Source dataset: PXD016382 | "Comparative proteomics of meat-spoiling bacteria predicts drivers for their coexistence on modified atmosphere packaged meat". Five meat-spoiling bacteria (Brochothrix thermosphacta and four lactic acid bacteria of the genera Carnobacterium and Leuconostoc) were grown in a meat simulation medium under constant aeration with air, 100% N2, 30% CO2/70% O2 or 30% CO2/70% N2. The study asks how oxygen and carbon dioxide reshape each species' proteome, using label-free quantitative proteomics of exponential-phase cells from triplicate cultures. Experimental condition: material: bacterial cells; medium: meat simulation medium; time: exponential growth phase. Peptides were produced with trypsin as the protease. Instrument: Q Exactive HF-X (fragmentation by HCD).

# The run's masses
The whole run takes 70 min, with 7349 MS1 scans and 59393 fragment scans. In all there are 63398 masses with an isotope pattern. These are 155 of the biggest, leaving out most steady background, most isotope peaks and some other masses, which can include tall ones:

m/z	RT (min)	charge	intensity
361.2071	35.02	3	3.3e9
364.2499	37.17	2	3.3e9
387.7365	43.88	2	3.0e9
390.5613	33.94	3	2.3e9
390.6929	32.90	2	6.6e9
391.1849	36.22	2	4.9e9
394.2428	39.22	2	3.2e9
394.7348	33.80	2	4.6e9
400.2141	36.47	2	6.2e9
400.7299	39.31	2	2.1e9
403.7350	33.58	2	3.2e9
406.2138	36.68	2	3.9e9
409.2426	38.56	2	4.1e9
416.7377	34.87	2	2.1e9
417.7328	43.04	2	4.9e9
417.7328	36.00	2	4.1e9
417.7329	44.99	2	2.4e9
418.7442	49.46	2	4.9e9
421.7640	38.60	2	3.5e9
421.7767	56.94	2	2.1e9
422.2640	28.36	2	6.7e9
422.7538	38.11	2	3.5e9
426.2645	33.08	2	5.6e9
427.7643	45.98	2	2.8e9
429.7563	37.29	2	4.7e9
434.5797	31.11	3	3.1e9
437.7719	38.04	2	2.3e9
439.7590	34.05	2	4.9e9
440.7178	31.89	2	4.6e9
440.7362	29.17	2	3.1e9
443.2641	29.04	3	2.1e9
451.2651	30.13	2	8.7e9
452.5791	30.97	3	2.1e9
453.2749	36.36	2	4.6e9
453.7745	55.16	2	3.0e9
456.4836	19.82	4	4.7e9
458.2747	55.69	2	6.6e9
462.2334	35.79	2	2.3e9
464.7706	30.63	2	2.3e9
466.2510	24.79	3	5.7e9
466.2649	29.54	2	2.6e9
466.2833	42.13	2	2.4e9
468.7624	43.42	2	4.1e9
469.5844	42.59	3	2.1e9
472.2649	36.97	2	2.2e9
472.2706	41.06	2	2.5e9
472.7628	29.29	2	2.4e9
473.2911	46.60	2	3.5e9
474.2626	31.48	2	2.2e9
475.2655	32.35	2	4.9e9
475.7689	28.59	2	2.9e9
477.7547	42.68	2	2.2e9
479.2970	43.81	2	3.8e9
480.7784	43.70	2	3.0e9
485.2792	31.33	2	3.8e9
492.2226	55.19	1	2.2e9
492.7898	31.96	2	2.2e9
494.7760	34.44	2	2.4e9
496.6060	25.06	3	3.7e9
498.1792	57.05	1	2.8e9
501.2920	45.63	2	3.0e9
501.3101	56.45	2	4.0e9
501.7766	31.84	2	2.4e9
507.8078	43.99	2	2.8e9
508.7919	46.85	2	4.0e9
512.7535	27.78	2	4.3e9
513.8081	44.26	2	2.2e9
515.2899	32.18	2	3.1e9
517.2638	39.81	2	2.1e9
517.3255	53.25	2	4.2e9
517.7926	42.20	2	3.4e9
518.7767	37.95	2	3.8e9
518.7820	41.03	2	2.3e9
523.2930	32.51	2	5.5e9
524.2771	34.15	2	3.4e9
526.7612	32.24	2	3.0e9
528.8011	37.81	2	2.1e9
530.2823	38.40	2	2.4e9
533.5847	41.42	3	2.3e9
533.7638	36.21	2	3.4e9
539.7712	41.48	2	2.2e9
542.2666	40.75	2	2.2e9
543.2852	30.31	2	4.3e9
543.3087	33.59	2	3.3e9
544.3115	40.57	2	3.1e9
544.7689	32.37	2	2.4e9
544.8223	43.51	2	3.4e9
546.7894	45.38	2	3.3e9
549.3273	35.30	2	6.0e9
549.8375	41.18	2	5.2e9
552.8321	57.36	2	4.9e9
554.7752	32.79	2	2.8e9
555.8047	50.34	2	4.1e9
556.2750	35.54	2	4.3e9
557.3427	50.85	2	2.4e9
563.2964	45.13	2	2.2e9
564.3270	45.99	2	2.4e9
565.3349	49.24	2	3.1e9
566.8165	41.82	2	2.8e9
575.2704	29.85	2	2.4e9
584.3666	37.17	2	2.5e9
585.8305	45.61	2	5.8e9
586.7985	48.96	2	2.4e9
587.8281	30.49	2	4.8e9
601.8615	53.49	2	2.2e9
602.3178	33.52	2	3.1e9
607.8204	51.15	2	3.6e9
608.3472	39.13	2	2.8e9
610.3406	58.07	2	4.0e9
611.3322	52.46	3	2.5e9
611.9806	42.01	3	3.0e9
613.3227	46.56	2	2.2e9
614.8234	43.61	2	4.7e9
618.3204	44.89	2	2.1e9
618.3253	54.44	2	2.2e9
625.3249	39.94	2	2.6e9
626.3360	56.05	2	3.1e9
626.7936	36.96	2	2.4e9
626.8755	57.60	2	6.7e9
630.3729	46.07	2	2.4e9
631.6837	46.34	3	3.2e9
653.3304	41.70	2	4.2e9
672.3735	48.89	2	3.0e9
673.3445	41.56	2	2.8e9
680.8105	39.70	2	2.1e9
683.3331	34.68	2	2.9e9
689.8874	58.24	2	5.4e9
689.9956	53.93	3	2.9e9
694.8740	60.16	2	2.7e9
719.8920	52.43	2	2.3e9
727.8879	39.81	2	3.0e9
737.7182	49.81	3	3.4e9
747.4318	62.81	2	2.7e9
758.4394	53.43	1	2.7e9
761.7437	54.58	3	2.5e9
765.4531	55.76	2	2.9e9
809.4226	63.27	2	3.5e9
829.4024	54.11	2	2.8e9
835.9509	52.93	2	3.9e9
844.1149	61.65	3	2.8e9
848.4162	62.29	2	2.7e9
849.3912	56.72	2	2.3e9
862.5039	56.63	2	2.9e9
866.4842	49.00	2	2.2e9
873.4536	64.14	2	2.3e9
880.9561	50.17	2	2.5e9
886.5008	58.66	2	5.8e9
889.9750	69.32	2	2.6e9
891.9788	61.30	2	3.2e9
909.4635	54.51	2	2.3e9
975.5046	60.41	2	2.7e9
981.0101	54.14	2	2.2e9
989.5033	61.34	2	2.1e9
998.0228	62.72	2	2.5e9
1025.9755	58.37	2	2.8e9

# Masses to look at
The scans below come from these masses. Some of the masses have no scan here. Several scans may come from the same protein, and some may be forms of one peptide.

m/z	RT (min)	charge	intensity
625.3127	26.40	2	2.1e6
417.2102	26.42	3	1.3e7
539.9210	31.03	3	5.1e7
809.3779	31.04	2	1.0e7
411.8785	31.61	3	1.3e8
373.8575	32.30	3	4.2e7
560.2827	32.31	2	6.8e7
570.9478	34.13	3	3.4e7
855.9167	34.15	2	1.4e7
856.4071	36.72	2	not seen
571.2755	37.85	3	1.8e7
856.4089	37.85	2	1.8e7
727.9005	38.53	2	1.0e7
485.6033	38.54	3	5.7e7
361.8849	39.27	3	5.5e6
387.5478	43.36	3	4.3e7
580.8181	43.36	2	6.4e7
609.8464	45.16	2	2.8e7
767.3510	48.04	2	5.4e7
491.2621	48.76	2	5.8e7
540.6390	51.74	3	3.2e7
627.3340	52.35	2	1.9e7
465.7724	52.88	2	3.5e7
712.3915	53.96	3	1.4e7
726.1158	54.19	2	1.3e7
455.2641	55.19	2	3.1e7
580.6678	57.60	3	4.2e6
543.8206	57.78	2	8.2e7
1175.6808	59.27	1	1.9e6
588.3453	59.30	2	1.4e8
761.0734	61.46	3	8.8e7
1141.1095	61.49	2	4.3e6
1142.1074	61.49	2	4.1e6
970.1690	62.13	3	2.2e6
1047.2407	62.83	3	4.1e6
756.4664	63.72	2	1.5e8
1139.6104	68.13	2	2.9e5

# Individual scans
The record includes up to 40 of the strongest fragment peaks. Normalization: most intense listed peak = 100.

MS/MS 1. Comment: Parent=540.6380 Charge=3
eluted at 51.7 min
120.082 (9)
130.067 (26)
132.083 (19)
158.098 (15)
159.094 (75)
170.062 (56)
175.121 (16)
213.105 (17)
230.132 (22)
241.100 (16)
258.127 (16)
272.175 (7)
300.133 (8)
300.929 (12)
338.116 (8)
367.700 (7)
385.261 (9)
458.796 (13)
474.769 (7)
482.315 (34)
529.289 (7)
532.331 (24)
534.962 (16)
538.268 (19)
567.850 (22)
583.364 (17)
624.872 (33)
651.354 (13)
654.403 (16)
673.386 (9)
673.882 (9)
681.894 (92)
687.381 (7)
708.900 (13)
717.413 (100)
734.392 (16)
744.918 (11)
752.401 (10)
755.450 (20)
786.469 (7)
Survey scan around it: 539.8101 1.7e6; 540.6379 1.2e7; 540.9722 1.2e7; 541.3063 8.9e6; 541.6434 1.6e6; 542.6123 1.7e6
Peptide call: WANNAFLYVRPIR (prob. 99%)
Peak labels: 717.413 -> y12(2+), 681.894 -> y11(2+), 159.094 -> Imm-W, 624.872 -> y10(2+), 532.331 -> y8(2+), 230.132 -> a2, 567.850 -> y9(2+), 175.121 -> y1, 534.962 -> p-NH3(3+), 258.127 -> b2, 708.900 -> y12-NH3(2+), 458.796 -> y7(2+), 673.882 -> y11-NH3(2+) 13C, 120.082 -> Imm-F, 385.261 -> y3, 673.386 -> y11-NH3(2+), 300.133 -> int. ANN, 786.469 -> y6-NH3
Probably mixed in: HSVDVLTLTATPIPR [z=3] - 272.175 -> y2, 482.315 -> y4, 538.268 -> b5, 583.364 -> y5, 651.354 -> b6, 654.403 -> y6, 752.401 -> b7, 755.450 -> y7

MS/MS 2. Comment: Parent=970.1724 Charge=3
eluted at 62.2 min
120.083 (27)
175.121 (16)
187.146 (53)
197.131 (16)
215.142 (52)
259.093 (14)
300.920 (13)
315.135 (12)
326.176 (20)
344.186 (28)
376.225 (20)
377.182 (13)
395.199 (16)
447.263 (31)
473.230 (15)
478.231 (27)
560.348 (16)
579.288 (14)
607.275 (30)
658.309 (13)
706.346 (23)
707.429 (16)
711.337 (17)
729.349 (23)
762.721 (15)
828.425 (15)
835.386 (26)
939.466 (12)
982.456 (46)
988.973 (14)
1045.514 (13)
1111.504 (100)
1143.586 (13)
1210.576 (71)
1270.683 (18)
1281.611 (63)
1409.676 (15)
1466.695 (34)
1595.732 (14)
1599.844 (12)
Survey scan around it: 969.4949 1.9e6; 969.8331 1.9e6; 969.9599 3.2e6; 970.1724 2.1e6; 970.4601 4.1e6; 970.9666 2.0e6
Peptide call: QPAEGLVDESLFENQTEQALFIATQK picked at isotope +2 (prob. 55%)
Peak labels: 447.263 -> y4, 120.083 -> Imm-F, 376.225 -> y3, 560.348 -> y5, 579.288 -> b6-NH3

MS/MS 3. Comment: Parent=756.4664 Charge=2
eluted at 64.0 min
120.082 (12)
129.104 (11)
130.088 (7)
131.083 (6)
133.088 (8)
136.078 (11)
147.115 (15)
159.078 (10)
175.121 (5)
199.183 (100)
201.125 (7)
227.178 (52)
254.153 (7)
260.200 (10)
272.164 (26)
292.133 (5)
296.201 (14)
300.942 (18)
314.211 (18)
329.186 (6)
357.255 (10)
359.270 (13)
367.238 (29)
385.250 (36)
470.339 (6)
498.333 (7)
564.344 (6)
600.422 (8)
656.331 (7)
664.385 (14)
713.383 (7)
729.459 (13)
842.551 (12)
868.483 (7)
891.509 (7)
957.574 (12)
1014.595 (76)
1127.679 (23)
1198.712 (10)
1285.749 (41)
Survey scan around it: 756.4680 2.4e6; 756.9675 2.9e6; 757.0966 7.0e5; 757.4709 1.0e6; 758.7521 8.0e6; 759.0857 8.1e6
Peptide call: LISALGDLEQIVIK (prob. 99%)
Peak labels: 199.183 -> a2, 1014.595 -> y9, 227.178 -> b2, 1285.749 -> y12, 385.250 -> b4, 367.238 -> b4-H2O, 272.164 -> int. ISA, 1127.679 -> y10, 314.211 -> b3, 147.115 -> y1, 296.201 -> b3-H2O, 359.270 -> y3, 729.459 -> y6, 842.551 -> y7, 957.574 -> y8, 129.104 -> y1-H2O, 260.200 -> y2, 1198.712 -> y11, 357.255 -> a4, 159.078 -> int. SA, 254.153 -> int. ISA-H2O, 498.333 -> b5, 130.088 -> y1-NH3, 201.125 -> int. IS, 329.186 -> int. SALG, 564.344 -> y10(2+), 131.083 -> int. SA-CO, 470.339 -> a5

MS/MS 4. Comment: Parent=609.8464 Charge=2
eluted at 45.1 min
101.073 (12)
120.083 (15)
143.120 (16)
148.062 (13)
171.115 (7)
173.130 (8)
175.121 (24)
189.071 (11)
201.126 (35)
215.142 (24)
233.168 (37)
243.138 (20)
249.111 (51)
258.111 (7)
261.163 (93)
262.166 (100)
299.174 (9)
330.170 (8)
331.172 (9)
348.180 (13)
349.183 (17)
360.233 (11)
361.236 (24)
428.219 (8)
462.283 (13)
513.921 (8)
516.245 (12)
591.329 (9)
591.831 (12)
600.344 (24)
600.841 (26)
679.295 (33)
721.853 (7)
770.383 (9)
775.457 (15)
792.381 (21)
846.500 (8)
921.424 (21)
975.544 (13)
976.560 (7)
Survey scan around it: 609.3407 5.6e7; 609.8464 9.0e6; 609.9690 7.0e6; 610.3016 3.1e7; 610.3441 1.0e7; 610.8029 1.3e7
Peptide call: none found

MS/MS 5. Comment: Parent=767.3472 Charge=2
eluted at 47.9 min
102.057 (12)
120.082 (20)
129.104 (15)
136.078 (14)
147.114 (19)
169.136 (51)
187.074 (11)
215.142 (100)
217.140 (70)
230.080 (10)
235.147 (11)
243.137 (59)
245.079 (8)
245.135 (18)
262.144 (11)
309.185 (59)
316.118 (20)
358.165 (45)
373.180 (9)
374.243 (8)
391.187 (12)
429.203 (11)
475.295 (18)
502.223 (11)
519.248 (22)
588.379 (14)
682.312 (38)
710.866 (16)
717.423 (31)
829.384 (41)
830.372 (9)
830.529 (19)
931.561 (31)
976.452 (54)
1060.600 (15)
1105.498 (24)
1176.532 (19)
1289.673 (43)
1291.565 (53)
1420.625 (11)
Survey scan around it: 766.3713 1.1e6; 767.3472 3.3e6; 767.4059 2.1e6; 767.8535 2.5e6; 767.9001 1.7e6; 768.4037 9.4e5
Peptide call: LEDAEFFYQEDK (prob. 90%)
Peak labels: 215.142 -> a2, 243.137 -> b2, 976.452 -> y7, 1291.565 -> y10, 358.165 -> b3, 829.384 -> y6, 682.312 -> y5, 1105.498 -> y8, 519.248 -> y4, 120.082 -> Imm-F, 316.118 -> int. EDA, 1176.532 -> y9, 147.114 -> y1, 129.104 -> y1-H2O, 136.078 -> Imm-Y, 391.187 -> y3, 102.057 -> Imm-E, 429.203 -> b4, 262.144 -> y2, 502.223 -> y4-NH3, 187.074 -> int. DA, 373.180 -> y3-H2O, 245.079 -> int. ED

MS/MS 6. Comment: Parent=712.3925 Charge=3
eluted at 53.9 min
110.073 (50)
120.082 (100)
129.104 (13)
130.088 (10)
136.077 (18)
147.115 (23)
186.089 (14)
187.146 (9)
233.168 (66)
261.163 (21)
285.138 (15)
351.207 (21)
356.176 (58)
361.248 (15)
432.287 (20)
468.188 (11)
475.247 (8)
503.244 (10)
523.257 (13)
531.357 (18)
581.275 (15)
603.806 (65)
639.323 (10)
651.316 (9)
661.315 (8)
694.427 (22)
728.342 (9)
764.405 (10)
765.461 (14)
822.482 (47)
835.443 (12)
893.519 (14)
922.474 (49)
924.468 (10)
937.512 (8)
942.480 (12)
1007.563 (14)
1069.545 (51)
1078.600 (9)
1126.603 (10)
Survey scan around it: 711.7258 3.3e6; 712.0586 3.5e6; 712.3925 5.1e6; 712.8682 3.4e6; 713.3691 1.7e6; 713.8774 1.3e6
Peptide call: FLSNEHITIANAGAYVATLK picked at isotope +2 (prob. 99%)
Peak labels: 120.082 -> Imm-F, 233.168 -> a2, 110.073 -> Imm-H, 822.482 -> y8, 147.115 -> y1, 694.427 -> y6, 261.163 -> b2, 432.287 -> y4, 531.357 -> y5, 136.077 -> Imm-Y, 361.248 -> y3, 893.519 -> y9, 186.089 -> int. AN, 1007.563 -> y10, 765.461 -> y7, 129.104 -> y1-H2O, 942.480 -> b8, 468.188 -> int. SNEH, 1126.603 -> b10, 130.088 -> y1-NH3, 924.468 -> b8-H2O, 1078.600 -> y11, 728.342 -> b6

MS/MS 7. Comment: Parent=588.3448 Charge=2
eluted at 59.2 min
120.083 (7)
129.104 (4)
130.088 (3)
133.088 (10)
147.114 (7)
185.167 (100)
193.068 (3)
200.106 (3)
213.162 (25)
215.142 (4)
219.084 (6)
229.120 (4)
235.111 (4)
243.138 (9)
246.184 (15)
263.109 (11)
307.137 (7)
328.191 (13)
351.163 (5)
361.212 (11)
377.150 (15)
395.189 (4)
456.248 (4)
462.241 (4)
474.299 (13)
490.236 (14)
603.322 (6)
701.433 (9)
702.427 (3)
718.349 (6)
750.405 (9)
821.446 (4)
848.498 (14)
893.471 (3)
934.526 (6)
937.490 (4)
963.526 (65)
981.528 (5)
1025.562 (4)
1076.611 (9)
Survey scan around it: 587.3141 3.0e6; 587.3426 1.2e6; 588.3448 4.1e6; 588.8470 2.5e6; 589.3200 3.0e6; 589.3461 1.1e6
Peptide call: VIDFNILDVK (prob. 99%)
Peak labels: 185.167 -> a2, 963.526 -> y8, 213.162 -> b2, 377.150 -> int. DFN, 246.184 -> y2, 848.498 -> y7, 490.236 -> int. IDFN, 474.299 -> y4, 328.191 -> b3, 361.212 -> y3, 701.433 -> y6, 1076.611 -> y9, 120.083 -> Imm-F, 147.114 -> y1, 129.104 -> y1-H2O, 456.248 -> int. NILD, 229.120 -> int. ID, 130.088 -> y1-NH3

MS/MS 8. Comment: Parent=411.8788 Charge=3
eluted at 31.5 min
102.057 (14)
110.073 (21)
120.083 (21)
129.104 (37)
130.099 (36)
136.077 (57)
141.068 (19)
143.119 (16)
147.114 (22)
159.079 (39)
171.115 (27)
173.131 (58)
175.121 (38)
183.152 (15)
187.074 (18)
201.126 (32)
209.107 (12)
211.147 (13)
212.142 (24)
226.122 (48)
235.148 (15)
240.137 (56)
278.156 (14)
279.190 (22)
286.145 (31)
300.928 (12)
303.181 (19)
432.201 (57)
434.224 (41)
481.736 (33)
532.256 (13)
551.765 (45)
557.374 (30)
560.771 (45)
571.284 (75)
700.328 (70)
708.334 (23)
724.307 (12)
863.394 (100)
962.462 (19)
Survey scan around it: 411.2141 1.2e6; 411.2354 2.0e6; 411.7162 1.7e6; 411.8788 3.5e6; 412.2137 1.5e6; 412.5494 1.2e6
Peptide call: IGTVYEHMQR (prob. 99%)
Peak labels: 863.394 -> y6, 571.284 -> y4, 700.328 -> y5, 173.131 -> int. TV-CO, 136.077 -> Imm-Y, 432.201 -> y6(2+), 560.771 -> y9(2+), 551.765 -> y9-H2O(2+), 434.224 -> y3, 159.079 -> int. GT, 175.121 -> y1, 481.736 -> y7(2+), 201.126 -> int. TV, 286.145 -> y4(2+), 171.115 -> b2, 110.073 -> Imm-H, 962.462 -> y7, 141.068 -> int. GT-H2O, 303.181 -> y2, 143.119 -> a2, 102.057 -> Imm-E, 532.256 -> y8(2+)

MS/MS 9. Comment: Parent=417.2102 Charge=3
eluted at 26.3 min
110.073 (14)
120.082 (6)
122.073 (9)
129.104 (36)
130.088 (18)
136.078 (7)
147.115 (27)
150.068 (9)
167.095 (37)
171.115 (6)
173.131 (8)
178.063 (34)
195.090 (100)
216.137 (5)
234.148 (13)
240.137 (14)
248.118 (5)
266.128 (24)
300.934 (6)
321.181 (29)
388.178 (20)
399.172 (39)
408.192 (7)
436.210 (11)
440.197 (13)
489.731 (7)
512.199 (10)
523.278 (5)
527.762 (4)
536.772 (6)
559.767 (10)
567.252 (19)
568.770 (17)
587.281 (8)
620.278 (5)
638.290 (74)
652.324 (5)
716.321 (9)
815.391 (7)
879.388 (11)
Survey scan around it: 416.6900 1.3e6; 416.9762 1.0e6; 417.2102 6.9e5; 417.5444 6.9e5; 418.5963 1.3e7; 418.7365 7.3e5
Relative to scan 8, this peptide measures about 15.99 Da heavier. Shared peaks include scan 8's b2. Shifted by that mass, divided by the ion's charge: that scan's y4 to 587.281, y5 to 716.321, y6 to 879.388, y6(2+) to 440.197, y7(2+) to 489.731.
Peptide call: IGTVYEHM[Oxidation]QR (prob. 90%)
Peak labels: 568.770 -> y9(2+), 110.073 -> Imm-H, 440.197 -> y6(2+), 879.388 -> y6, 559.767 -> y9-H2O(2+), 716.321 -> y5, 587.281 -> y4, 815.391 -> y6-CH4SO, 136.078 -> Imm-Y, 489.731 -> y7(2+), 536.772 -> y9-CH4SO(2+), 171.115 -> b2, 523.278 -> y4-CH4SO, 652.324 -> y5-CH4SO

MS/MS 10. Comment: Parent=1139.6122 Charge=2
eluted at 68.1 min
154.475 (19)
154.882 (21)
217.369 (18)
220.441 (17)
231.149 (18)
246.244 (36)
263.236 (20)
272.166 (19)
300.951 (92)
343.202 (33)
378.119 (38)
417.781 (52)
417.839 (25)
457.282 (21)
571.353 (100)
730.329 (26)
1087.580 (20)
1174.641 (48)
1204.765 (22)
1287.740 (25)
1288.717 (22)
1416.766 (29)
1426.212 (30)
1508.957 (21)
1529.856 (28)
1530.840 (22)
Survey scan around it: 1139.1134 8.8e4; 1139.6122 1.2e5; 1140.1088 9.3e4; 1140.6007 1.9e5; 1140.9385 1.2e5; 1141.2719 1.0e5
Peptide call: MMDIGTVLELSSNTLTPVIDK picked at isotope +1 (prob. 90%)
Peak labels: 571.353 -> y5, 1174.641 -> y11, 378.119 -> b3, 1416.766 -> y13, 1529.856 -> y14, 730.329 -> b7-H2O, 1287.740 -> y12

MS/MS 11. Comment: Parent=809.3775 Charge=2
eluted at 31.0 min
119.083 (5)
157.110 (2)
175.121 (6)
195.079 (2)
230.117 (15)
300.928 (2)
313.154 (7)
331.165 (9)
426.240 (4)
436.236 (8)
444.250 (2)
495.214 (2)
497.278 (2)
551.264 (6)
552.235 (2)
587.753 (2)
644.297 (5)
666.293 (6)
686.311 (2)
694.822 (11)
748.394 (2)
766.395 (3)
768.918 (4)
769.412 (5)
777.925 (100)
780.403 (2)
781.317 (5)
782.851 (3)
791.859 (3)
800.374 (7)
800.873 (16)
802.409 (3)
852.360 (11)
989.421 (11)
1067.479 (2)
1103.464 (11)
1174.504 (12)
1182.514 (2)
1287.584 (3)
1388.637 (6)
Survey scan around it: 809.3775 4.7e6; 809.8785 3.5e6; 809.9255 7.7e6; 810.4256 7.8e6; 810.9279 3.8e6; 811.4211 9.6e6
Peptide call: TQTLANHADDDNFR (prob. 99%)
Peak labels: 230.117 -> b2, 1174.504 -> y10, 1103.464 -> y9, 694.822 -> y12(2+), 852.360 -> y7, 989.421 -> y8, 331.165 -> b3, 436.236 -> y3, 800.374 -> p-H2O(2+), 313.154 -> b3-H2O, 551.264 -> y4, 666.293 -> y5, 175.121 -> y1, 1388.637 -> y12, 781.317 -> y6, 644.297 -> y11(2+), 426.240 -> b4-H2O, 1287.584 -> y11, 766.395 -> b7, 552.235 -> y9(2+), 587.753 -> y10(2+), 497.278 -> b5-H2O, 157.110 -> y1-H2O, 686.311 -> y12-NH3(2+), 1182.514 -> b11, 1067.479 -> b10, 495.214 -> y8(2+), 444.250 -> b4

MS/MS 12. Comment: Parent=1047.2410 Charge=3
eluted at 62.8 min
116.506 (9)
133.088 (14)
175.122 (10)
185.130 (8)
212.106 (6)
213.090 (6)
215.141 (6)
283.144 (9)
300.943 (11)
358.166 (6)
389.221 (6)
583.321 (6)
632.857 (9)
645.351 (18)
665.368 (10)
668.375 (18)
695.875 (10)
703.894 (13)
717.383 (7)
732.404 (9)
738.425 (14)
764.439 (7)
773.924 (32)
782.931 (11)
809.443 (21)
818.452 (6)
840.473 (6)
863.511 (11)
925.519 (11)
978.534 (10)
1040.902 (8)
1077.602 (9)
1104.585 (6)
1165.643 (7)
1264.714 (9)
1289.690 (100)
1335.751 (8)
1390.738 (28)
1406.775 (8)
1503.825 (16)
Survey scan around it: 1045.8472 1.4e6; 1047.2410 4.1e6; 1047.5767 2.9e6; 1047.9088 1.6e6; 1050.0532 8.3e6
Peptide call: LALDGDVRPDIVAAGTALTPDVDVVYIVDR picked at isotope +1 (prob. 99%)
Peak labels: 1289.690 -> y11, 773.924 -> b16-H2O(2+), 1390.738 -> y12, 809.443 -> b17-H2O(2+), 668.375 -> b13(2+), 645.351 -> y11(2+), 1503.825 -> y13, 703.894 -> b14(2+), 863.511 -> y7, 782.931 -> b16(2+), 925.519 -> b19(2+), 175.122 -> y1, 665.368 -> y5, 695.875 -> y12(2+), 978.534 -> y8, 1264.714 -> b12, 1077.602 -> y9, 632.857 -> b12(2+), 732.404 -> b15(2+), 185.130 -> b2, 1335.751 -> b13, 1406.775 -> b14, 1040.902 -> p-H2O(3+), 764.439 -> y6, 1165.643 -> b11, 213.090 -> int. PD, 389.221 -> y3, 818.452 -> b17(2+), 215.141 -> int. LT, 583.321 -> b11(2+), 840.473 -> b8

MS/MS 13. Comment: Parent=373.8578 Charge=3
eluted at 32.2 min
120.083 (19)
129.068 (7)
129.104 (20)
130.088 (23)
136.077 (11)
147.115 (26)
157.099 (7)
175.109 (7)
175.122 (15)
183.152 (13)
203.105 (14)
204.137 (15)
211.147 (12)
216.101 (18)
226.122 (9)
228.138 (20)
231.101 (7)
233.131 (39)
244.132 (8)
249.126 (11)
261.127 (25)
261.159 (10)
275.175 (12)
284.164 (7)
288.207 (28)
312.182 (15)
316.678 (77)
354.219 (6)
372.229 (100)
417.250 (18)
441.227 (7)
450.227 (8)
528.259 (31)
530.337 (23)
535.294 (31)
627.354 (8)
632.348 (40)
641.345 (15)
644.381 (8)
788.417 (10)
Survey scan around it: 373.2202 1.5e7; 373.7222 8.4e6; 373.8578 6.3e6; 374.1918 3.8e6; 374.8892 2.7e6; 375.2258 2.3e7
Peptide call: TTEFLSEHR (prob. 99%)
Peak labels: 528.259 -> y4, 120.083 -> Imm-F, 175.122 -> y1, 312.182 -> y2, 641.345 -> y5, 203.105 -> b2, 788.417 -> y6, 450.227 -> y7-H2O(2+), 175.109 -> a2, 441.227 -> y3

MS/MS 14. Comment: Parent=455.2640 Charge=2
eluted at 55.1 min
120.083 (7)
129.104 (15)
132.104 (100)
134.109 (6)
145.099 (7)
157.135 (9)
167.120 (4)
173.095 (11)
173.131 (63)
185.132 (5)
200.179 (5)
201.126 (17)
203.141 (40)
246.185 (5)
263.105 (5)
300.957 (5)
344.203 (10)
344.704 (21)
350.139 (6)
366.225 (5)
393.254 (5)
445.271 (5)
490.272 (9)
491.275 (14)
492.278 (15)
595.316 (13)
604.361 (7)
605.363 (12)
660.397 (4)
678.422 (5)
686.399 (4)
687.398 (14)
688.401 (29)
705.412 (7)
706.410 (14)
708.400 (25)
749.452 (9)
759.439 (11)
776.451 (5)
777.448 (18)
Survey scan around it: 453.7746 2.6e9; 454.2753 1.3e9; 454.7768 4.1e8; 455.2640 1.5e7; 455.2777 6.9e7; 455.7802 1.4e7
Peptide call: SLLSDFVK picked at isotope +1 (prob. 98%)
Peak labels: 173.131 -> a2, 708.400 -> y6, 201.126 -> b2, 129.104 -> y1-H2O, 595.316 -> y5, 490.272 -> y4-H2O, 120.083 -> Imm-F, 350.139 -> int. SDF, 393.254 -> y3, 246.185 -> y2

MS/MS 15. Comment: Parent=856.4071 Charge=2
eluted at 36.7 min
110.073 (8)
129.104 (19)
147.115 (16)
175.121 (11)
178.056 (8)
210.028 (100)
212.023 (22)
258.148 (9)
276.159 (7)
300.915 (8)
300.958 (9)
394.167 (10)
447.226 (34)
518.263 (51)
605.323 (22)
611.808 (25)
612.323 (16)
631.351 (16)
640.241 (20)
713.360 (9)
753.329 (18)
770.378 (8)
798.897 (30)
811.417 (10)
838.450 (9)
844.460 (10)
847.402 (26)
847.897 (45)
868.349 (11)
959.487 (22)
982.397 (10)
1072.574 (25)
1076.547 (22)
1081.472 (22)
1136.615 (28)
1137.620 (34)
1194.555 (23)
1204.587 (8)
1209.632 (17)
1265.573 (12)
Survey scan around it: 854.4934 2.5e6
Peptide call: N[Deamidated]GNSEHLDNVIAGNEK (prob. 99%)
Peak labels: 518.263 -> y5, 847.897 -> p-NH3(2+), 447.226 -> y4, 798.897 -> y15(2+), 847.402 -> p-H2O(2+), 1072.574 -> y10, 1194.555 -> b11, 959.487 -> y9, 605.323 -> y11(2+), 1081.472 -> b10, 640.241 -> b6, 129.104 -> y1-H2O, 753.329 -> b7, 1209.632 -> y11, 631.351 -> y6, 147.115 -> y1, 1265.573 -> b12, 868.349 -> b8, 844.460 -> y8, 982.397 -> b9, 713.360 -> y13(2+), 258.148 -> y2-H2O, 770.378 -> y14(2+), 110.073 -> Imm-H, 276.159 -> y2

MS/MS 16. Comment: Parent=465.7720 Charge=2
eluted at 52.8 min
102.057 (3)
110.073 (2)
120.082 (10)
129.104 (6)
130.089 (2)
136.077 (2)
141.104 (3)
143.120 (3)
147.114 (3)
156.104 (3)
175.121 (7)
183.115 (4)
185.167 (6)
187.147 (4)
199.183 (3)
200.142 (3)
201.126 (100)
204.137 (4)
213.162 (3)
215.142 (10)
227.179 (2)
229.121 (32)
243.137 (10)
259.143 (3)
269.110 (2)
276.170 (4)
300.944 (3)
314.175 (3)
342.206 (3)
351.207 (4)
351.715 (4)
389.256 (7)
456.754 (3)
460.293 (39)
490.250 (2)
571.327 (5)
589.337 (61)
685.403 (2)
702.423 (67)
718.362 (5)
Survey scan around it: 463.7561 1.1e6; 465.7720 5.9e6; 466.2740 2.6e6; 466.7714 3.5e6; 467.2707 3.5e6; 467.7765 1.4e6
Peptide call: DIIEALTR (prob. 99%)
Peak labels: 201.126 -> a2, 702.423 -> y6, 589.337 -> y5, 460.293 -> y4, 229.121 -> b2, 243.137 -> int. IE, 215.142 -> int. LT, 389.256 -> y3, 175.121 -> y1, 571.327 -> y5-H2O, 276.170 -> y2, 187.147 -> int. LT-CO, 351.715 -> y6(2+), 342.206 -> b3, 259.143 -> y2-NH3, 314.175 -> int. IEA, 199.183 -> int. II-CO, 102.057 -> Imm-E, 227.179 -> int. II

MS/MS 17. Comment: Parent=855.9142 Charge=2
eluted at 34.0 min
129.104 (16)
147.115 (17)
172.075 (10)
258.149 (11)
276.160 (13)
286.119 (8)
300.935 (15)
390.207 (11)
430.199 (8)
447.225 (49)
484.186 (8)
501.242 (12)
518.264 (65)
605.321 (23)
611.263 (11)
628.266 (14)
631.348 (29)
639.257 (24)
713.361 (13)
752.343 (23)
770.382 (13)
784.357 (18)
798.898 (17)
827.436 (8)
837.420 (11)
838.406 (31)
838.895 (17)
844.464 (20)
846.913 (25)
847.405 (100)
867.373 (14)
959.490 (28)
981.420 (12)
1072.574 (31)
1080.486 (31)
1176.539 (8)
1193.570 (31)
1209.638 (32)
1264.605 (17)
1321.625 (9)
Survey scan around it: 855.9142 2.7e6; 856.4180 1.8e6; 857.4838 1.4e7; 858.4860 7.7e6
Against scan 15, the neutral mass is about 0.99 Da lighter. Shared peaks include scan 15's y8, y9, y10, y11, y11(2+), y13(2+), y14(2+) and y15(2+). Shifted by that mass: that scan's b6 to 639.257, b7 to 752.343, b8 to 867.373, b9 to 981.420, b10 to 1080.486.
Peptide call: NGNSEHLDNVIAGNEK (prob. 99%)
Peak labels: 847.405 -> p-NH3(2+), 518.264 -> y5, 447.225 -> y4, 1209.638 -> y11, 1193.570 -> b11, 1080.486 -> b10, 1072.574 -> y10, 631.348 -> y6, 959.490 -> y9, 846.913 -> p-H2O(2+), 639.257 -> b6, 605.321 -> y11(2+), 752.343 -> b7, 844.464 -> y8, 147.115 -> y1, 1264.605 -> b12, 798.898 -> y15(2+), 129.104 -> y1-H2O, 867.373 -> b8, 713.361 -> y13(2+), 770.382 -> y14(2+), 276.160 -> y2, 501.242 -> y5-NH3, 981.420 -> b9, 390.207 -> y3, 611.263 -> a6, 258.149 -> y2-H2O, 172.075 -> b2, 1321.625 -> b13, 827.436 -> y8-NH3, 286.119 -> b3, 484.186 -> b5-H2O, 430.199 -> y4-NH3, 1176.539 -> b11-NH3

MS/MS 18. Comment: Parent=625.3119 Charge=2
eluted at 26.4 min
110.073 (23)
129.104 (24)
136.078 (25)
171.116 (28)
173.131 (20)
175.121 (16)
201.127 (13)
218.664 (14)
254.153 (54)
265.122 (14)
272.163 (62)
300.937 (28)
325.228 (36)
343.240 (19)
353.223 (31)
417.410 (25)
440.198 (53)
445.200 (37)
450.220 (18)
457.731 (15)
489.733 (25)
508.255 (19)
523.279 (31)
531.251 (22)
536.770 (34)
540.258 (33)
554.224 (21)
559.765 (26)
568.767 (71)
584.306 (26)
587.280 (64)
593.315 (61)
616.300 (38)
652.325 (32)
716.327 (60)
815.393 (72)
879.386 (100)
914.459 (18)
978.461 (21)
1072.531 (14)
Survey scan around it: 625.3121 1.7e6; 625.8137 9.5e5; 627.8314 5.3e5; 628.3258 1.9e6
The same neutral mass as scan 9, at another charge and at about the same time. Shared peaks include scan 9's b2, y4, y5, y6, y6(2+), y7(2+) and y9(2+).
Peptide call: IGTVYEHM[Oxidation]QR (prob. 99%)
Peak labels: 879.386 -> y6, 815.393 -> y6-CH4SO, 568.767 -> y9(2+), 587.280 -> y4, 272.163 -> b3, 593.315 -> p-CH4SO(2+), 716.327 -> y5, 254.153 -> b3-H2O, 440.198 -> y6(2+), 536.770 -> y9-CH4SO(2+), 540.258 -> y8(2+), 652.325 -> y5-CH4SO, 523.279 -> y4-CH4SO, 353.223 -> b4-H2O, 171.116 -> b2, 559.765 -> y9-H2O(2+), 489.733 -> y7(2+), 136.078 -> Imm-Y, 110.073 -> Imm-H, 531.251 -> y8-H2O(2+), 978.461 -> y7, 173.131 -> int. TV-CO, 508.255 -> y8-CH4SO(2+), 914.459 -> y7-CH4SO, 450.220 -> y3, 175.121 -> y1, 457.731 -> y7-CH4SO(2+), 1072.531 -> y9-CH4SO, 201.127 -> int. TV

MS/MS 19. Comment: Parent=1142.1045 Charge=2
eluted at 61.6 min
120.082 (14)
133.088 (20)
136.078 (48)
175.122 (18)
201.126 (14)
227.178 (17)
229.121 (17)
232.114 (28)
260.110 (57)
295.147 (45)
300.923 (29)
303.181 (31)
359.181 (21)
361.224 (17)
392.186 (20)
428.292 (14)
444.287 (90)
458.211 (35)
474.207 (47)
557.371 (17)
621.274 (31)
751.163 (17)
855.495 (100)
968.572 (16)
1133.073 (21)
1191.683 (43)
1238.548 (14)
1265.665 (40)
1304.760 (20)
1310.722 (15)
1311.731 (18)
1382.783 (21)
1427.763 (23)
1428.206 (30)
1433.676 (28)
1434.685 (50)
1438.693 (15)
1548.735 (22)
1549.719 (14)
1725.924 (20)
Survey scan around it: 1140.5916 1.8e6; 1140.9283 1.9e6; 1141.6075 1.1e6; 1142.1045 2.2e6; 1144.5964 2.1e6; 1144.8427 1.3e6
Peptide call: FFYVTN[Deamidated]QANDLLPHFLSVR picked at isotope +1 (prob. 35%) or FFYVTNQAN[Deamidated]DLLPHFLSVR picked at isotope +1 (prob. 30%) or FFYVTNQ[Deamidated]ANDLLPHFLSVR picked at isotope +1 (prob. 15%) or FFYVTNQANDLLPHFLSVR picked at isotope +2 (prob. 10%)
Either deamidation, or the instrument picked a heavier isotope.
Peak labels (best match): 855.495 -> y7, 136.078 -> Imm-Y, 295.147 -> b2, 458.211 -> b3, 1133.073 -> p-NH3(2+), 1725.924 -> y15, 175.122 -> y1, 1311.731 -> y11 13C, 361.224 -> y3, 968.572 -> y8, 1310.722 -> y11, 120.082 -> Imm-F

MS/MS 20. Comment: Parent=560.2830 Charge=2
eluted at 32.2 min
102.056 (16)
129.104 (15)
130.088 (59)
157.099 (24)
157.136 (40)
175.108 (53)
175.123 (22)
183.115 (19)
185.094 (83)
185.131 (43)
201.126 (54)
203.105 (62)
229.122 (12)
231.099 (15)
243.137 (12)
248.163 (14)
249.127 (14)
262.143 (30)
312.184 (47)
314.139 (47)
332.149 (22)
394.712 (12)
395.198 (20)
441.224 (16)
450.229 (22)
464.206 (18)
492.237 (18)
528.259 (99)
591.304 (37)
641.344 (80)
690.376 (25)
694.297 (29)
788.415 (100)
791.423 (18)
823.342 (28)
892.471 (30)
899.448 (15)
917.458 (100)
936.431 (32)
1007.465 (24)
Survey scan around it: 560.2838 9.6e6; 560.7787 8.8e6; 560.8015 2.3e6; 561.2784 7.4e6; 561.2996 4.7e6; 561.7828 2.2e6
The same neutral mass as scan 13, at another charge and at about the same time. The peaks in common include scan 13's b2, y1, y2, y3, y4, y5 and y6.
Peptide call: TTEFLSEHR (prob. 99%)
Peak labels: 917.458 -> y7, 788.415 -> y6, 528.259 -> y4, 185.094 -> b2-H2O, 641.344 -> y5, 203.105 -> b2, 201.126 -> int. LS, 175.108 -> a2, 312.184 -> y2, 314.139 -> b3-H2O, 332.149 -> b3, 450.229 -> y7-H2O(2+), 175.123 -> y1, 183.115 -> int. LS-H2O, 102.056 -> Imm-E, 441.224 -> y3, 899.448 -> y7-H2O, 231.099 -> int. TE, 394.712 -> y6(2+)
Probably mixed in: EVTTVVDETK [z=2] - 229.122 -> b2, 248.163 -> y2, 492.237 -> y4, 591.304 -> y5, 690.376 -> y6, 791.423 -> y7, 892.471 -> y8

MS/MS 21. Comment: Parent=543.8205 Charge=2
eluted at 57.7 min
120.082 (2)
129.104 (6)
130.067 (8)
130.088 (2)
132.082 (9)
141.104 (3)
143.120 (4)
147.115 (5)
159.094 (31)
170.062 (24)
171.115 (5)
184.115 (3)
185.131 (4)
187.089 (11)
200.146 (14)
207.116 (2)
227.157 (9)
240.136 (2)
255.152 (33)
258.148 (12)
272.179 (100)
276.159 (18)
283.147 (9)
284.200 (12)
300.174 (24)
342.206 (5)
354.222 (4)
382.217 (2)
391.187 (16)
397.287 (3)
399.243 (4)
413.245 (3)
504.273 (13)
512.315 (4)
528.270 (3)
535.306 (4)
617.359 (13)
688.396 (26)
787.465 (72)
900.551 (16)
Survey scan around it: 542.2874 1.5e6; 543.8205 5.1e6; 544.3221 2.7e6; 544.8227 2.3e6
Peptide call: WIVALLDEK (prob. 99%)
Peak labels: 272.179 -> a2, 787.465 -> y7, 159.094 -> Imm-W, 688.396 -> y6, 300.174 -> b2, 276.159 -> y2, 391.187 -> y3, 900.551 -> y8, 504.273 -> y4, 617.359 -> y5, 284.200 -> int. IVA, 258.148 -> y2-H2O, 129.104 -> y1-H2O, 147.115 -> y1, 171.115 -> int. VA, 342.206 -> int. LLD, 535.306 -> p-NH3(2+), 399.243 -> b3, 185.131 -> int. AL, 143.120 -> int. VA-CO, 413.245 -> int. ALLD, 397.287 -> int. IVAL, 130.088 -> y1-NH3

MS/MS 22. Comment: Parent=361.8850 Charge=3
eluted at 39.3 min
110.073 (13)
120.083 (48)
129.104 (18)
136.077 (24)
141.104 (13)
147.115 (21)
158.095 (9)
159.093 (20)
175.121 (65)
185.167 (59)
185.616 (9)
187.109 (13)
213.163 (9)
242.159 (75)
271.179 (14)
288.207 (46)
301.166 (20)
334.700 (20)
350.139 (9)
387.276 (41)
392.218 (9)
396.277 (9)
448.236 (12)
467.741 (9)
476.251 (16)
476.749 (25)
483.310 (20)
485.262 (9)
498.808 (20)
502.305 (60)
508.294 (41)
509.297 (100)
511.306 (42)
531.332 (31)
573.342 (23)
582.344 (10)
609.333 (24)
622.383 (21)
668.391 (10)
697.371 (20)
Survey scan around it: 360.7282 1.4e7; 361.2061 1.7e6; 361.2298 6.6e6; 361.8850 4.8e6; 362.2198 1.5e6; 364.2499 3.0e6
Peptide call: SGRPLADVLR (prob. 99%)
Peak labels: 175.121 -> y1, 502.305 -> y4, 288.207 -> y2, 511.306 -> b5, 387.276 -> y3, 573.342 -> y5, 498.808 -> y9(2+), 301.166 -> b3, 697.371 -> b7, 483.310 -> a5, 271.179 -> y2-NH3, 582.344 -> b6, 158.095 -> y1-NH3

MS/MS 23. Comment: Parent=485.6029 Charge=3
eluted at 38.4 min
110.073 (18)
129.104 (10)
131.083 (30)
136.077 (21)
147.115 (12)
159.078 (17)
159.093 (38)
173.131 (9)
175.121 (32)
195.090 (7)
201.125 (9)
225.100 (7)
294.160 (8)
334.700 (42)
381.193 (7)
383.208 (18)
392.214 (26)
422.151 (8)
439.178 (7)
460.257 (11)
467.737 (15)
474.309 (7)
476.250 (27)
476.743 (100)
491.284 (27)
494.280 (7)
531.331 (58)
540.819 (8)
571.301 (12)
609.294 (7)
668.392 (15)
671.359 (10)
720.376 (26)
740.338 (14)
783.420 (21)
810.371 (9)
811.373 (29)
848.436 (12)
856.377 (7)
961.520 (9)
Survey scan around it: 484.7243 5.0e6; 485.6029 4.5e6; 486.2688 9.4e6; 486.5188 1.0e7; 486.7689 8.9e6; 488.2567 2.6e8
Peptide call: LSVGHIQPYSTPR (prob. 99%)
Peak labels: 175.121 -> y1, 720.376 -> y6, 136.077 -> Imm-Y, 110.073 -> Imm-H, 848.436 -> y7, 460.257 -> y4, 671.359 -> y12(2+), 173.131 -> a2, 201.125 -> b2, 961.520 -> y8, 294.160 -> int. VGH, 381.193 -> int. SVGH, 494.280 -> b5

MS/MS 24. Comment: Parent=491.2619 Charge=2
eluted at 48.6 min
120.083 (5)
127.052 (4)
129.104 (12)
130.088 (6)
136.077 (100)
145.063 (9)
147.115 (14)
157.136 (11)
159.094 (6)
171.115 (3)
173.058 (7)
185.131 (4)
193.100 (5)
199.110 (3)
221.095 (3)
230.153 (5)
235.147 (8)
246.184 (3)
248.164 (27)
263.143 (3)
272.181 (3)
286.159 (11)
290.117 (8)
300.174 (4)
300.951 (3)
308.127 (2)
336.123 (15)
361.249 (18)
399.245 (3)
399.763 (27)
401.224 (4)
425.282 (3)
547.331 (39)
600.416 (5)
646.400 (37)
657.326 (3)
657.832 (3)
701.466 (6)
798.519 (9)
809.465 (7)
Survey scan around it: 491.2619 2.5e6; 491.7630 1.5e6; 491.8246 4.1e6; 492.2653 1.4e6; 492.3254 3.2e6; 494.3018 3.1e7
Peptide call: DGYVWLTK (prob. 99%)
Peak labels: 136.077 -> Imm-Y, 547.331 -> y4, 646.400 -> y5, 248.164 -> y2, 361.249 -> y3, 336.123 -> b3, 147.115 -> y1, 129.104 -> y1-H2O, 286.159 -> int. VW, 145.063 -> a2, 235.147 -> int. YV-CO, 173.058 -> b2, 809.465 -> y6, 130.088 -> y1-NH3, 159.094 -> Imm-W, 230.153 -> y2-H2O, 193.100 -> int. GY-CO, 300.174 -> int. WL, 401.224 -> int. WLT, 272.181 -> int. WL-CO, 399.245 -> int. VWL, 263.143 -> int. YV, 221.095 -> int. GY, 308.127 -> a3

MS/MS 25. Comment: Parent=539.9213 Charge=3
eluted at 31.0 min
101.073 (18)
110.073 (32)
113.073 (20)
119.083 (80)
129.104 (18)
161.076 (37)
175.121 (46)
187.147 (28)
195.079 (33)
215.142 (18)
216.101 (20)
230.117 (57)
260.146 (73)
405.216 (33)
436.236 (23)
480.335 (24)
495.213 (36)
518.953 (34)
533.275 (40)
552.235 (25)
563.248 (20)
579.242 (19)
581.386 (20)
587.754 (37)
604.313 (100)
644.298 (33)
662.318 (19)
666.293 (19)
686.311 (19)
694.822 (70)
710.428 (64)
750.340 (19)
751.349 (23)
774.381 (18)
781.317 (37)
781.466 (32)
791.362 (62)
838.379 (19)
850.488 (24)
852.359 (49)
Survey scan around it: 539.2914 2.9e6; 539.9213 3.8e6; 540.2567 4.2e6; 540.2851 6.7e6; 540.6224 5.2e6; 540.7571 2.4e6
The same neutral mass as scan 11, at another charge and at about the same time. Recurring here: that scan's y5, y6, y7, y8(2+), y9(2+), y10(2+), y11(2+) and y12(2+).
Peptide call: TQTLANHADDDNFR (prob. 99%)
Peak labels: 694.822 -> y12(2+), 230.117 -> b2, 852.359 -> y7, 175.121 -> y1, 587.754 -> y10(2+), 781.317 -> y6, 495.213 -> y8(2+), 644.298 -> y11(2+), 110.073 -> Imm-H, 552.235 -> y9(2+), 436.236 -> y3, 579.242 -> y10-NH3(2+), 686.311 -> y12-NH3(2+), 666.293 -> y5, 750.340 -> y13-NH3(2+), 101.073 -> Imm-Q
Probably mixed in: RPIITEASM[Oxidation]AQTER [z=3] - 405.216 -> y3, 480.335 -> b4, 533.275 -> y4, 581.386 -> b5, 604.313 -> y5, 710.428 -> b6, 751.349 -> y6, 781.466 -> b7, 838.379 -> y7

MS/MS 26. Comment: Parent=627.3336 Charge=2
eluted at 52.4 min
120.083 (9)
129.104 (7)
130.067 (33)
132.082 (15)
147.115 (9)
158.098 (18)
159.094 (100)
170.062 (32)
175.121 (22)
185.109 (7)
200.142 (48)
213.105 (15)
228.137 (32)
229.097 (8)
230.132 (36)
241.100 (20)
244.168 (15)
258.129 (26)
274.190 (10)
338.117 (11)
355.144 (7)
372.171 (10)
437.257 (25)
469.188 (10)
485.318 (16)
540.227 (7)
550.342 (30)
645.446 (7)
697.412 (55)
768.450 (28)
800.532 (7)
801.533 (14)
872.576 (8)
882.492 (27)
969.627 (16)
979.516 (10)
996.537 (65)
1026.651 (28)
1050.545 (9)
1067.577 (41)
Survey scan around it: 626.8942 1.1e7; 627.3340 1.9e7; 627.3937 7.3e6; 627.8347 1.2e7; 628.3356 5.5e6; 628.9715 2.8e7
Peptide call: WANNAFLYVR (prob. 99%)
Peak labels: 159.094 -> Imm-W, 996.537 -> y8, 697.412 -> y5, 1067.577 -> y9, 230.132 -> a2, 550.342 -> y4, 768.450 -> y6, 882.492 -> y7, 258.129 -> b2, 437.257 -> y3, 175.121 -> y1, 372.171 -> b3, 274.190 -> y2, 469.188 -> b4-NH3, 979.516 -> y8-NH3, 120.083 -> Imm-F, 1050.545 -> y9-NH3, 229.097 -> int. NN, 540.227 -> b5-NH3, 355.144 -> b3-NH3

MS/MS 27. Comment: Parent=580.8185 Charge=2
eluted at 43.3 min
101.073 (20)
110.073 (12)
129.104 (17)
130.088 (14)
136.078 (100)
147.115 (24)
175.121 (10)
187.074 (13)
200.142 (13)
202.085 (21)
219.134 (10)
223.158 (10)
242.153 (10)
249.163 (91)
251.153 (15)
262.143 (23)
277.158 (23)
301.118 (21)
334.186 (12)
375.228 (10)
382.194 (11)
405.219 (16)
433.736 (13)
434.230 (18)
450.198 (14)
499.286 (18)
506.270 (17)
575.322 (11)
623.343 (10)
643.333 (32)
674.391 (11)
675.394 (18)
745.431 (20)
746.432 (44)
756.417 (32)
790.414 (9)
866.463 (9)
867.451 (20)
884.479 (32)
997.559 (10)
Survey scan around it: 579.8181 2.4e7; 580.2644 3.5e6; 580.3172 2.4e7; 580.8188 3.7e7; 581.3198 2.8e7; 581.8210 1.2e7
Peptide call: YLQLHMIDK (prob. 99%)
Peak labels: 136.078 -> Imm-Y, 249.163 -> a2, 756.417 -> y6, 884.479 -> y7, 643.333 -> y5, 147.115 -> y1, 277.158 -> b2, 262.143 -> y2, 101.073 -> Imm-Q, 867.451 -> y7-NH3, 499.286 -> y8(2+), 434.230 -> y7-NH3(2+), 506.270 -> y4, 129.104 -> y1-H2O, 405.219 -> b3, 251.153 -> int. LH, 130.088 -> y1-NH3, 433.736 -> y7-H2O(2+), 110.073 -> Imm-H, 382.194 -> int. LHM, 242.153 -> int. LQ, 223.158 -> int. LH-CO, 375.228 -> y3, 997.559 -> y8, 866.463 -> y7-H2O

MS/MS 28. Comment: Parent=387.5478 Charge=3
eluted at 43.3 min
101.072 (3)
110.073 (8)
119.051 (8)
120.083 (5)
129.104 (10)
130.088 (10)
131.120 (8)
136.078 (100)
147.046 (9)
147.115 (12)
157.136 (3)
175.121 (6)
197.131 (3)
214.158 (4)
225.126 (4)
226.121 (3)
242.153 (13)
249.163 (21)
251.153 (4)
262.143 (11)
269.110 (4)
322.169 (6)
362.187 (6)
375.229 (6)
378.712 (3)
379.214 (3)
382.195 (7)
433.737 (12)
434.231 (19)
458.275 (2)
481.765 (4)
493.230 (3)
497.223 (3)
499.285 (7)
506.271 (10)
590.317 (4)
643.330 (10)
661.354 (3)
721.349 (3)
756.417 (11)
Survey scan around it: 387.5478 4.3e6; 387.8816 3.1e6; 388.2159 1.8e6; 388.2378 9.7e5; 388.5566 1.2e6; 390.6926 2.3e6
The same neutral mass as scan 27, at another charge and at about the same time. Shared peaks include that scan's y1, y2, y3, y4, y5, y6 and y8(2+).
Peptide call: YLQLHMIDK (prob. 99%)
Peak labels: 136.078 -> Imm-Y, 249.163 -> a2, 434.231 -> y7-NH3(2+), 242.153 -> int. LQ, 147.115 -> y1, 433.737 -> y7-H2O(2+), 262.143 -> y2, 756.417 -> y6, 643.330 -> y5, 130.088 -> y1-NH3, 506.271 -> y4, 129.104 -> y1-H2O, 110.073 -> Imm-H, 499.285 -> y8(2+), 382.195 -> int. LHM, 322.169 -> y5(2+), 375.229 -> y3, 214.158 -> int. LQ-CO, 269.110 -> int. HM, 251.153 -> int. LH, 497.223 -> int. HMID, 379.214 -> int. QLH, 378.712 -> y6(2+), 101.072 -> Imm-Q

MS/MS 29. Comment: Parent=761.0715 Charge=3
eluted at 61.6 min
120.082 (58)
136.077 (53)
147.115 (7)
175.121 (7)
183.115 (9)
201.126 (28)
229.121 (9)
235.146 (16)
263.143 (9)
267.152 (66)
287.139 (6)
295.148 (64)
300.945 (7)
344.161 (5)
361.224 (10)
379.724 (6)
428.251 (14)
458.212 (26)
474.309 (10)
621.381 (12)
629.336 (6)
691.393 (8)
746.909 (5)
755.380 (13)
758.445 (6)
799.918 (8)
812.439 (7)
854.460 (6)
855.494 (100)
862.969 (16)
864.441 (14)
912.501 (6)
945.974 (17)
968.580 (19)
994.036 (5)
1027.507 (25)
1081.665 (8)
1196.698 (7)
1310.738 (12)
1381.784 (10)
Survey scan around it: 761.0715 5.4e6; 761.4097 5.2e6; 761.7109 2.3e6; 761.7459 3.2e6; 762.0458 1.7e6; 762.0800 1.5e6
Peptide call: FFYVTNQANDLLPHFLSVR (prob. 99%)
Peak labels: 855.494 -> y7, 267.152 -> a2, 295.148 -> b2, 120.082 -> Imm-F, 136.077 -> Imm-Y, 201.126 -> int. VT, 458.212 -> b3, 968.580 -> y8, 235.146 -> int. YV-CO, 862.969 -> y15(2+), 428.251 -> y7(2+), 1310.738 -> y11, 621.381 -> y5, 474.309 -> y4, 1381.784 -> y12, 361.224 -> y3, 183.115 -> int. VT-H2O, 229.121 -> int. DL, 263.143 -> int. YV, 691.393 -> y12(2+), 1081.665 -> y9, 175.121 -> y1, 1196.698 -> y10, 812.439 -> y14(2+), 379.724 -> y6(2+), 854.460 -> y15-NH3(2+), 912.501 -> y16(2+), 758.445 -> y6, 344.161 -> int. TNQ, 746.909 -> y13-NH3(2+), 994.036 -> y17(2+)

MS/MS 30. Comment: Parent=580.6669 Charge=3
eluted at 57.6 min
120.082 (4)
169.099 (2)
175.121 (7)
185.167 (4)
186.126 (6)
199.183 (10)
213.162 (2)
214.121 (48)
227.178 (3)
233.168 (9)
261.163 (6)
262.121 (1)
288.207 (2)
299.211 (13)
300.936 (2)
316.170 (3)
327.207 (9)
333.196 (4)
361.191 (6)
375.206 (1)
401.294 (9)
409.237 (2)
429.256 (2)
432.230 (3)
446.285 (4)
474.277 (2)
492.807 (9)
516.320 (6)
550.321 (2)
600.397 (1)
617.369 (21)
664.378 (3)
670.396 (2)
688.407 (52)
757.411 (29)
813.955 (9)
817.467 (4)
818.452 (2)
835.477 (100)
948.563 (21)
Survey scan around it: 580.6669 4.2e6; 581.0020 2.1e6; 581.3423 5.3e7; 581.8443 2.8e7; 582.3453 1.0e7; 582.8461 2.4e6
Peptide call: ILGEIDDIRDALLQR (prob. 90%)
Peak labels: 757.411 -> y13(2+), 199.183 -> a2, 813.955 -> y14(2+), 492.807 -> y8(2+), 175.121 -> y1, 664.378 -> y11(2+), 227.178 -> b2, 550.321 -> y9(2+)
Probably mixed in: GGVIFATDLLR [z=2] - 214.121 -> b3, 288.207 -> y2, 327.207 -> b4, 401.294 -> y3, 474.277 -> b5, 516.320 -> y4, 617.369 -> y5, 688.407 -> y6, 835.477 -> y7, 948.563 -> y8

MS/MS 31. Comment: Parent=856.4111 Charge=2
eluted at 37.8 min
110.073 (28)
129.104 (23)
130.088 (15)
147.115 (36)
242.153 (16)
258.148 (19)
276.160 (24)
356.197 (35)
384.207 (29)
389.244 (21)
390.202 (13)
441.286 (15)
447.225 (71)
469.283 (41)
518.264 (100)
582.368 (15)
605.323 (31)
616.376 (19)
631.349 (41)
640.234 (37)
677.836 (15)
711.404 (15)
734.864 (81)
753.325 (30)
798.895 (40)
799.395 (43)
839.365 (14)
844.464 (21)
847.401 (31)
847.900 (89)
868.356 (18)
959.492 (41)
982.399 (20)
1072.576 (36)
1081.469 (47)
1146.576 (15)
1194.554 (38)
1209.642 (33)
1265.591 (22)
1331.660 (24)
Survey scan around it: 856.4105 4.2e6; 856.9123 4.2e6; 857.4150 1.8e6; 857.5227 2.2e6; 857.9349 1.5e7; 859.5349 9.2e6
Same precursor as scan 15. Recurring here: scan 15's y5, y6, y8, y9, y10, y11, y11(2+) and y15(2+).
Peptide call: N[Deamidated]GNSEHLDNVIAGNEK (prob. 98%)
Peak labels: 518.264 -> y5, 847.900 -> p-NH3(2+), 447.225 -> y4, 1081.469 -> b10, 799.395 -> y15(2+) 13C, 959.492 -> y9, 631.349 -> y6, 798.895 -> y15(2+), 1194.554 -> b11, 640.234 -> b6, 1072.576 -> y10, 147.115 -> y1, 356.197 -> int. IAGN, 1209.642 -> y11, 847.401 -> p-H2O(2+), 605.323 -> y11(2+), 753.325 -> b7, 110.073 -> Imm-H, 276.160 -> y2, 129.104 -> y1-H2O, 1265.591 -> b12, 844.464 -> y8, 982.399 -> b9, 258.148 -> y2-H2O, 868.356 -> b8, 242.153 -> int. IAG, 130.088 -> y1-NH3, 390.202 -> y3

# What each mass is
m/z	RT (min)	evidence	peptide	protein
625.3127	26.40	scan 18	IGTVYEHM[Oxidation]QR	glyS
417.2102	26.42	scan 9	IGTVYEHM[Oxidation]QR	glyS
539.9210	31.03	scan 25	TQTLANHADDDNFR	glyS
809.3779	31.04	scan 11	TQTLANHADDDNFR	glyS
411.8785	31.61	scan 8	IGTVYEHMQR	glyS
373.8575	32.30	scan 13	TTEFLSEHR	glyS
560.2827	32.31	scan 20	TTEFLSEHR	glyS
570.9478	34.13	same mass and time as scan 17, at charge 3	NGNSEHLDNVIAGNEK	glyS
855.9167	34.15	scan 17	NGNSEHLDNVIAGNEK	glyS
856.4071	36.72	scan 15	N[Deamidated]GNSEHLDNVIAGNEK	glyS
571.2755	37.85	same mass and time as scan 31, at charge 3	N[Deamidated]GNSEHLDNVIAGNEK	glyS
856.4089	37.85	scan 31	N[Deamidated]GNSEHLDNVIAGNEK	glyS
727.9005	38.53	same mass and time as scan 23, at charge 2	LSVGHIQPYSTPR	glyS
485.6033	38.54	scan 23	LSVGHIQPYSTPR	glyS
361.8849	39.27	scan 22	SGRPLADVLR	Transcriptional regulator (A0ABM9V883)
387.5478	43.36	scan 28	YLQLHMIDK	glyS
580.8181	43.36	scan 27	YLQLHMIDK	glyS
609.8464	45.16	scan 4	unassigned	-
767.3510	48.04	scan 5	LEDAEFFYQEDK	glyS
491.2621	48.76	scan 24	DGYVWLTK	glyS
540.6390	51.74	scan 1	WANNAFLYVRPIR	glyS
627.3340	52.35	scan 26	WANNAFLYVR	glyS
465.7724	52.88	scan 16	DIIEALTR	glyS
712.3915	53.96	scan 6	FLSNEHITIANAGAYVATLK picked at isotope +2	glyS
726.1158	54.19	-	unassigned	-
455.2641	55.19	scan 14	SLLSDFVK picked at isotope +1	glyS
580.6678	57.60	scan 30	ILGEIDDIRDALLQR	Transcriptional regulator (A0ABM9V883)
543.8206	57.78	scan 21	WIVALLDEK	glyS
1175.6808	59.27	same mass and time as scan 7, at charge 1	VIDFNILDVK	glyS
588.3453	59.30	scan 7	VIDFNILDVK	glyS
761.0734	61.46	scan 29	FFYVTNQANDLLPHFLSVR	glyS
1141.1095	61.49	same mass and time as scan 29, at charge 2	FFYVTNQANDLLPHFLSVR	glyS
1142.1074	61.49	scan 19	FFYVTN[Deamidated]QANDLLPHFLSVR picked at isotope +1 (uncertain)	glyS
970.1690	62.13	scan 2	QPAEGLVDESLFENQTEQALFIATQK picked at isotope +2 (uncertain)	glyS, if the peptide is right
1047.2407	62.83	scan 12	LALDGDVRPDIVAAGTALTPDVDVVYIVDR picked at isotope +1	glyS
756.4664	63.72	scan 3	LISALGDLEQIVIK	glyS
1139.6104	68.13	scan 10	MMDIGTVLELSSNTLTPVIDK picked at isotope +1	Transcriptional regulator (A0ABM9V883)

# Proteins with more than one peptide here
- Scans 1, 3, 5, 6, 7, 8, 9, 11, 12, 13, 14, 15, 16, 17, 18, 19, 20, 21, 23, 24, 25, 26, 27, 28, 29 and 31: 18 peptides of Glycine--tRNA ligase beta subunit (glyS, A0ABM9UZX7). These scans cover residues 30-51, 108-115, 145-176, 186-205, 285-319, 325-336, 356-365, 503-510, 535-586 and 665-687 of its 687 residues. Scan 2 may belong here too.
- Scans 10, 22 and 30: 3 peptides of Transcriptional regulator (C122C_1665, A0ABM9V883). These scans cover residues 54-74 and 108-132 of its 151 residues.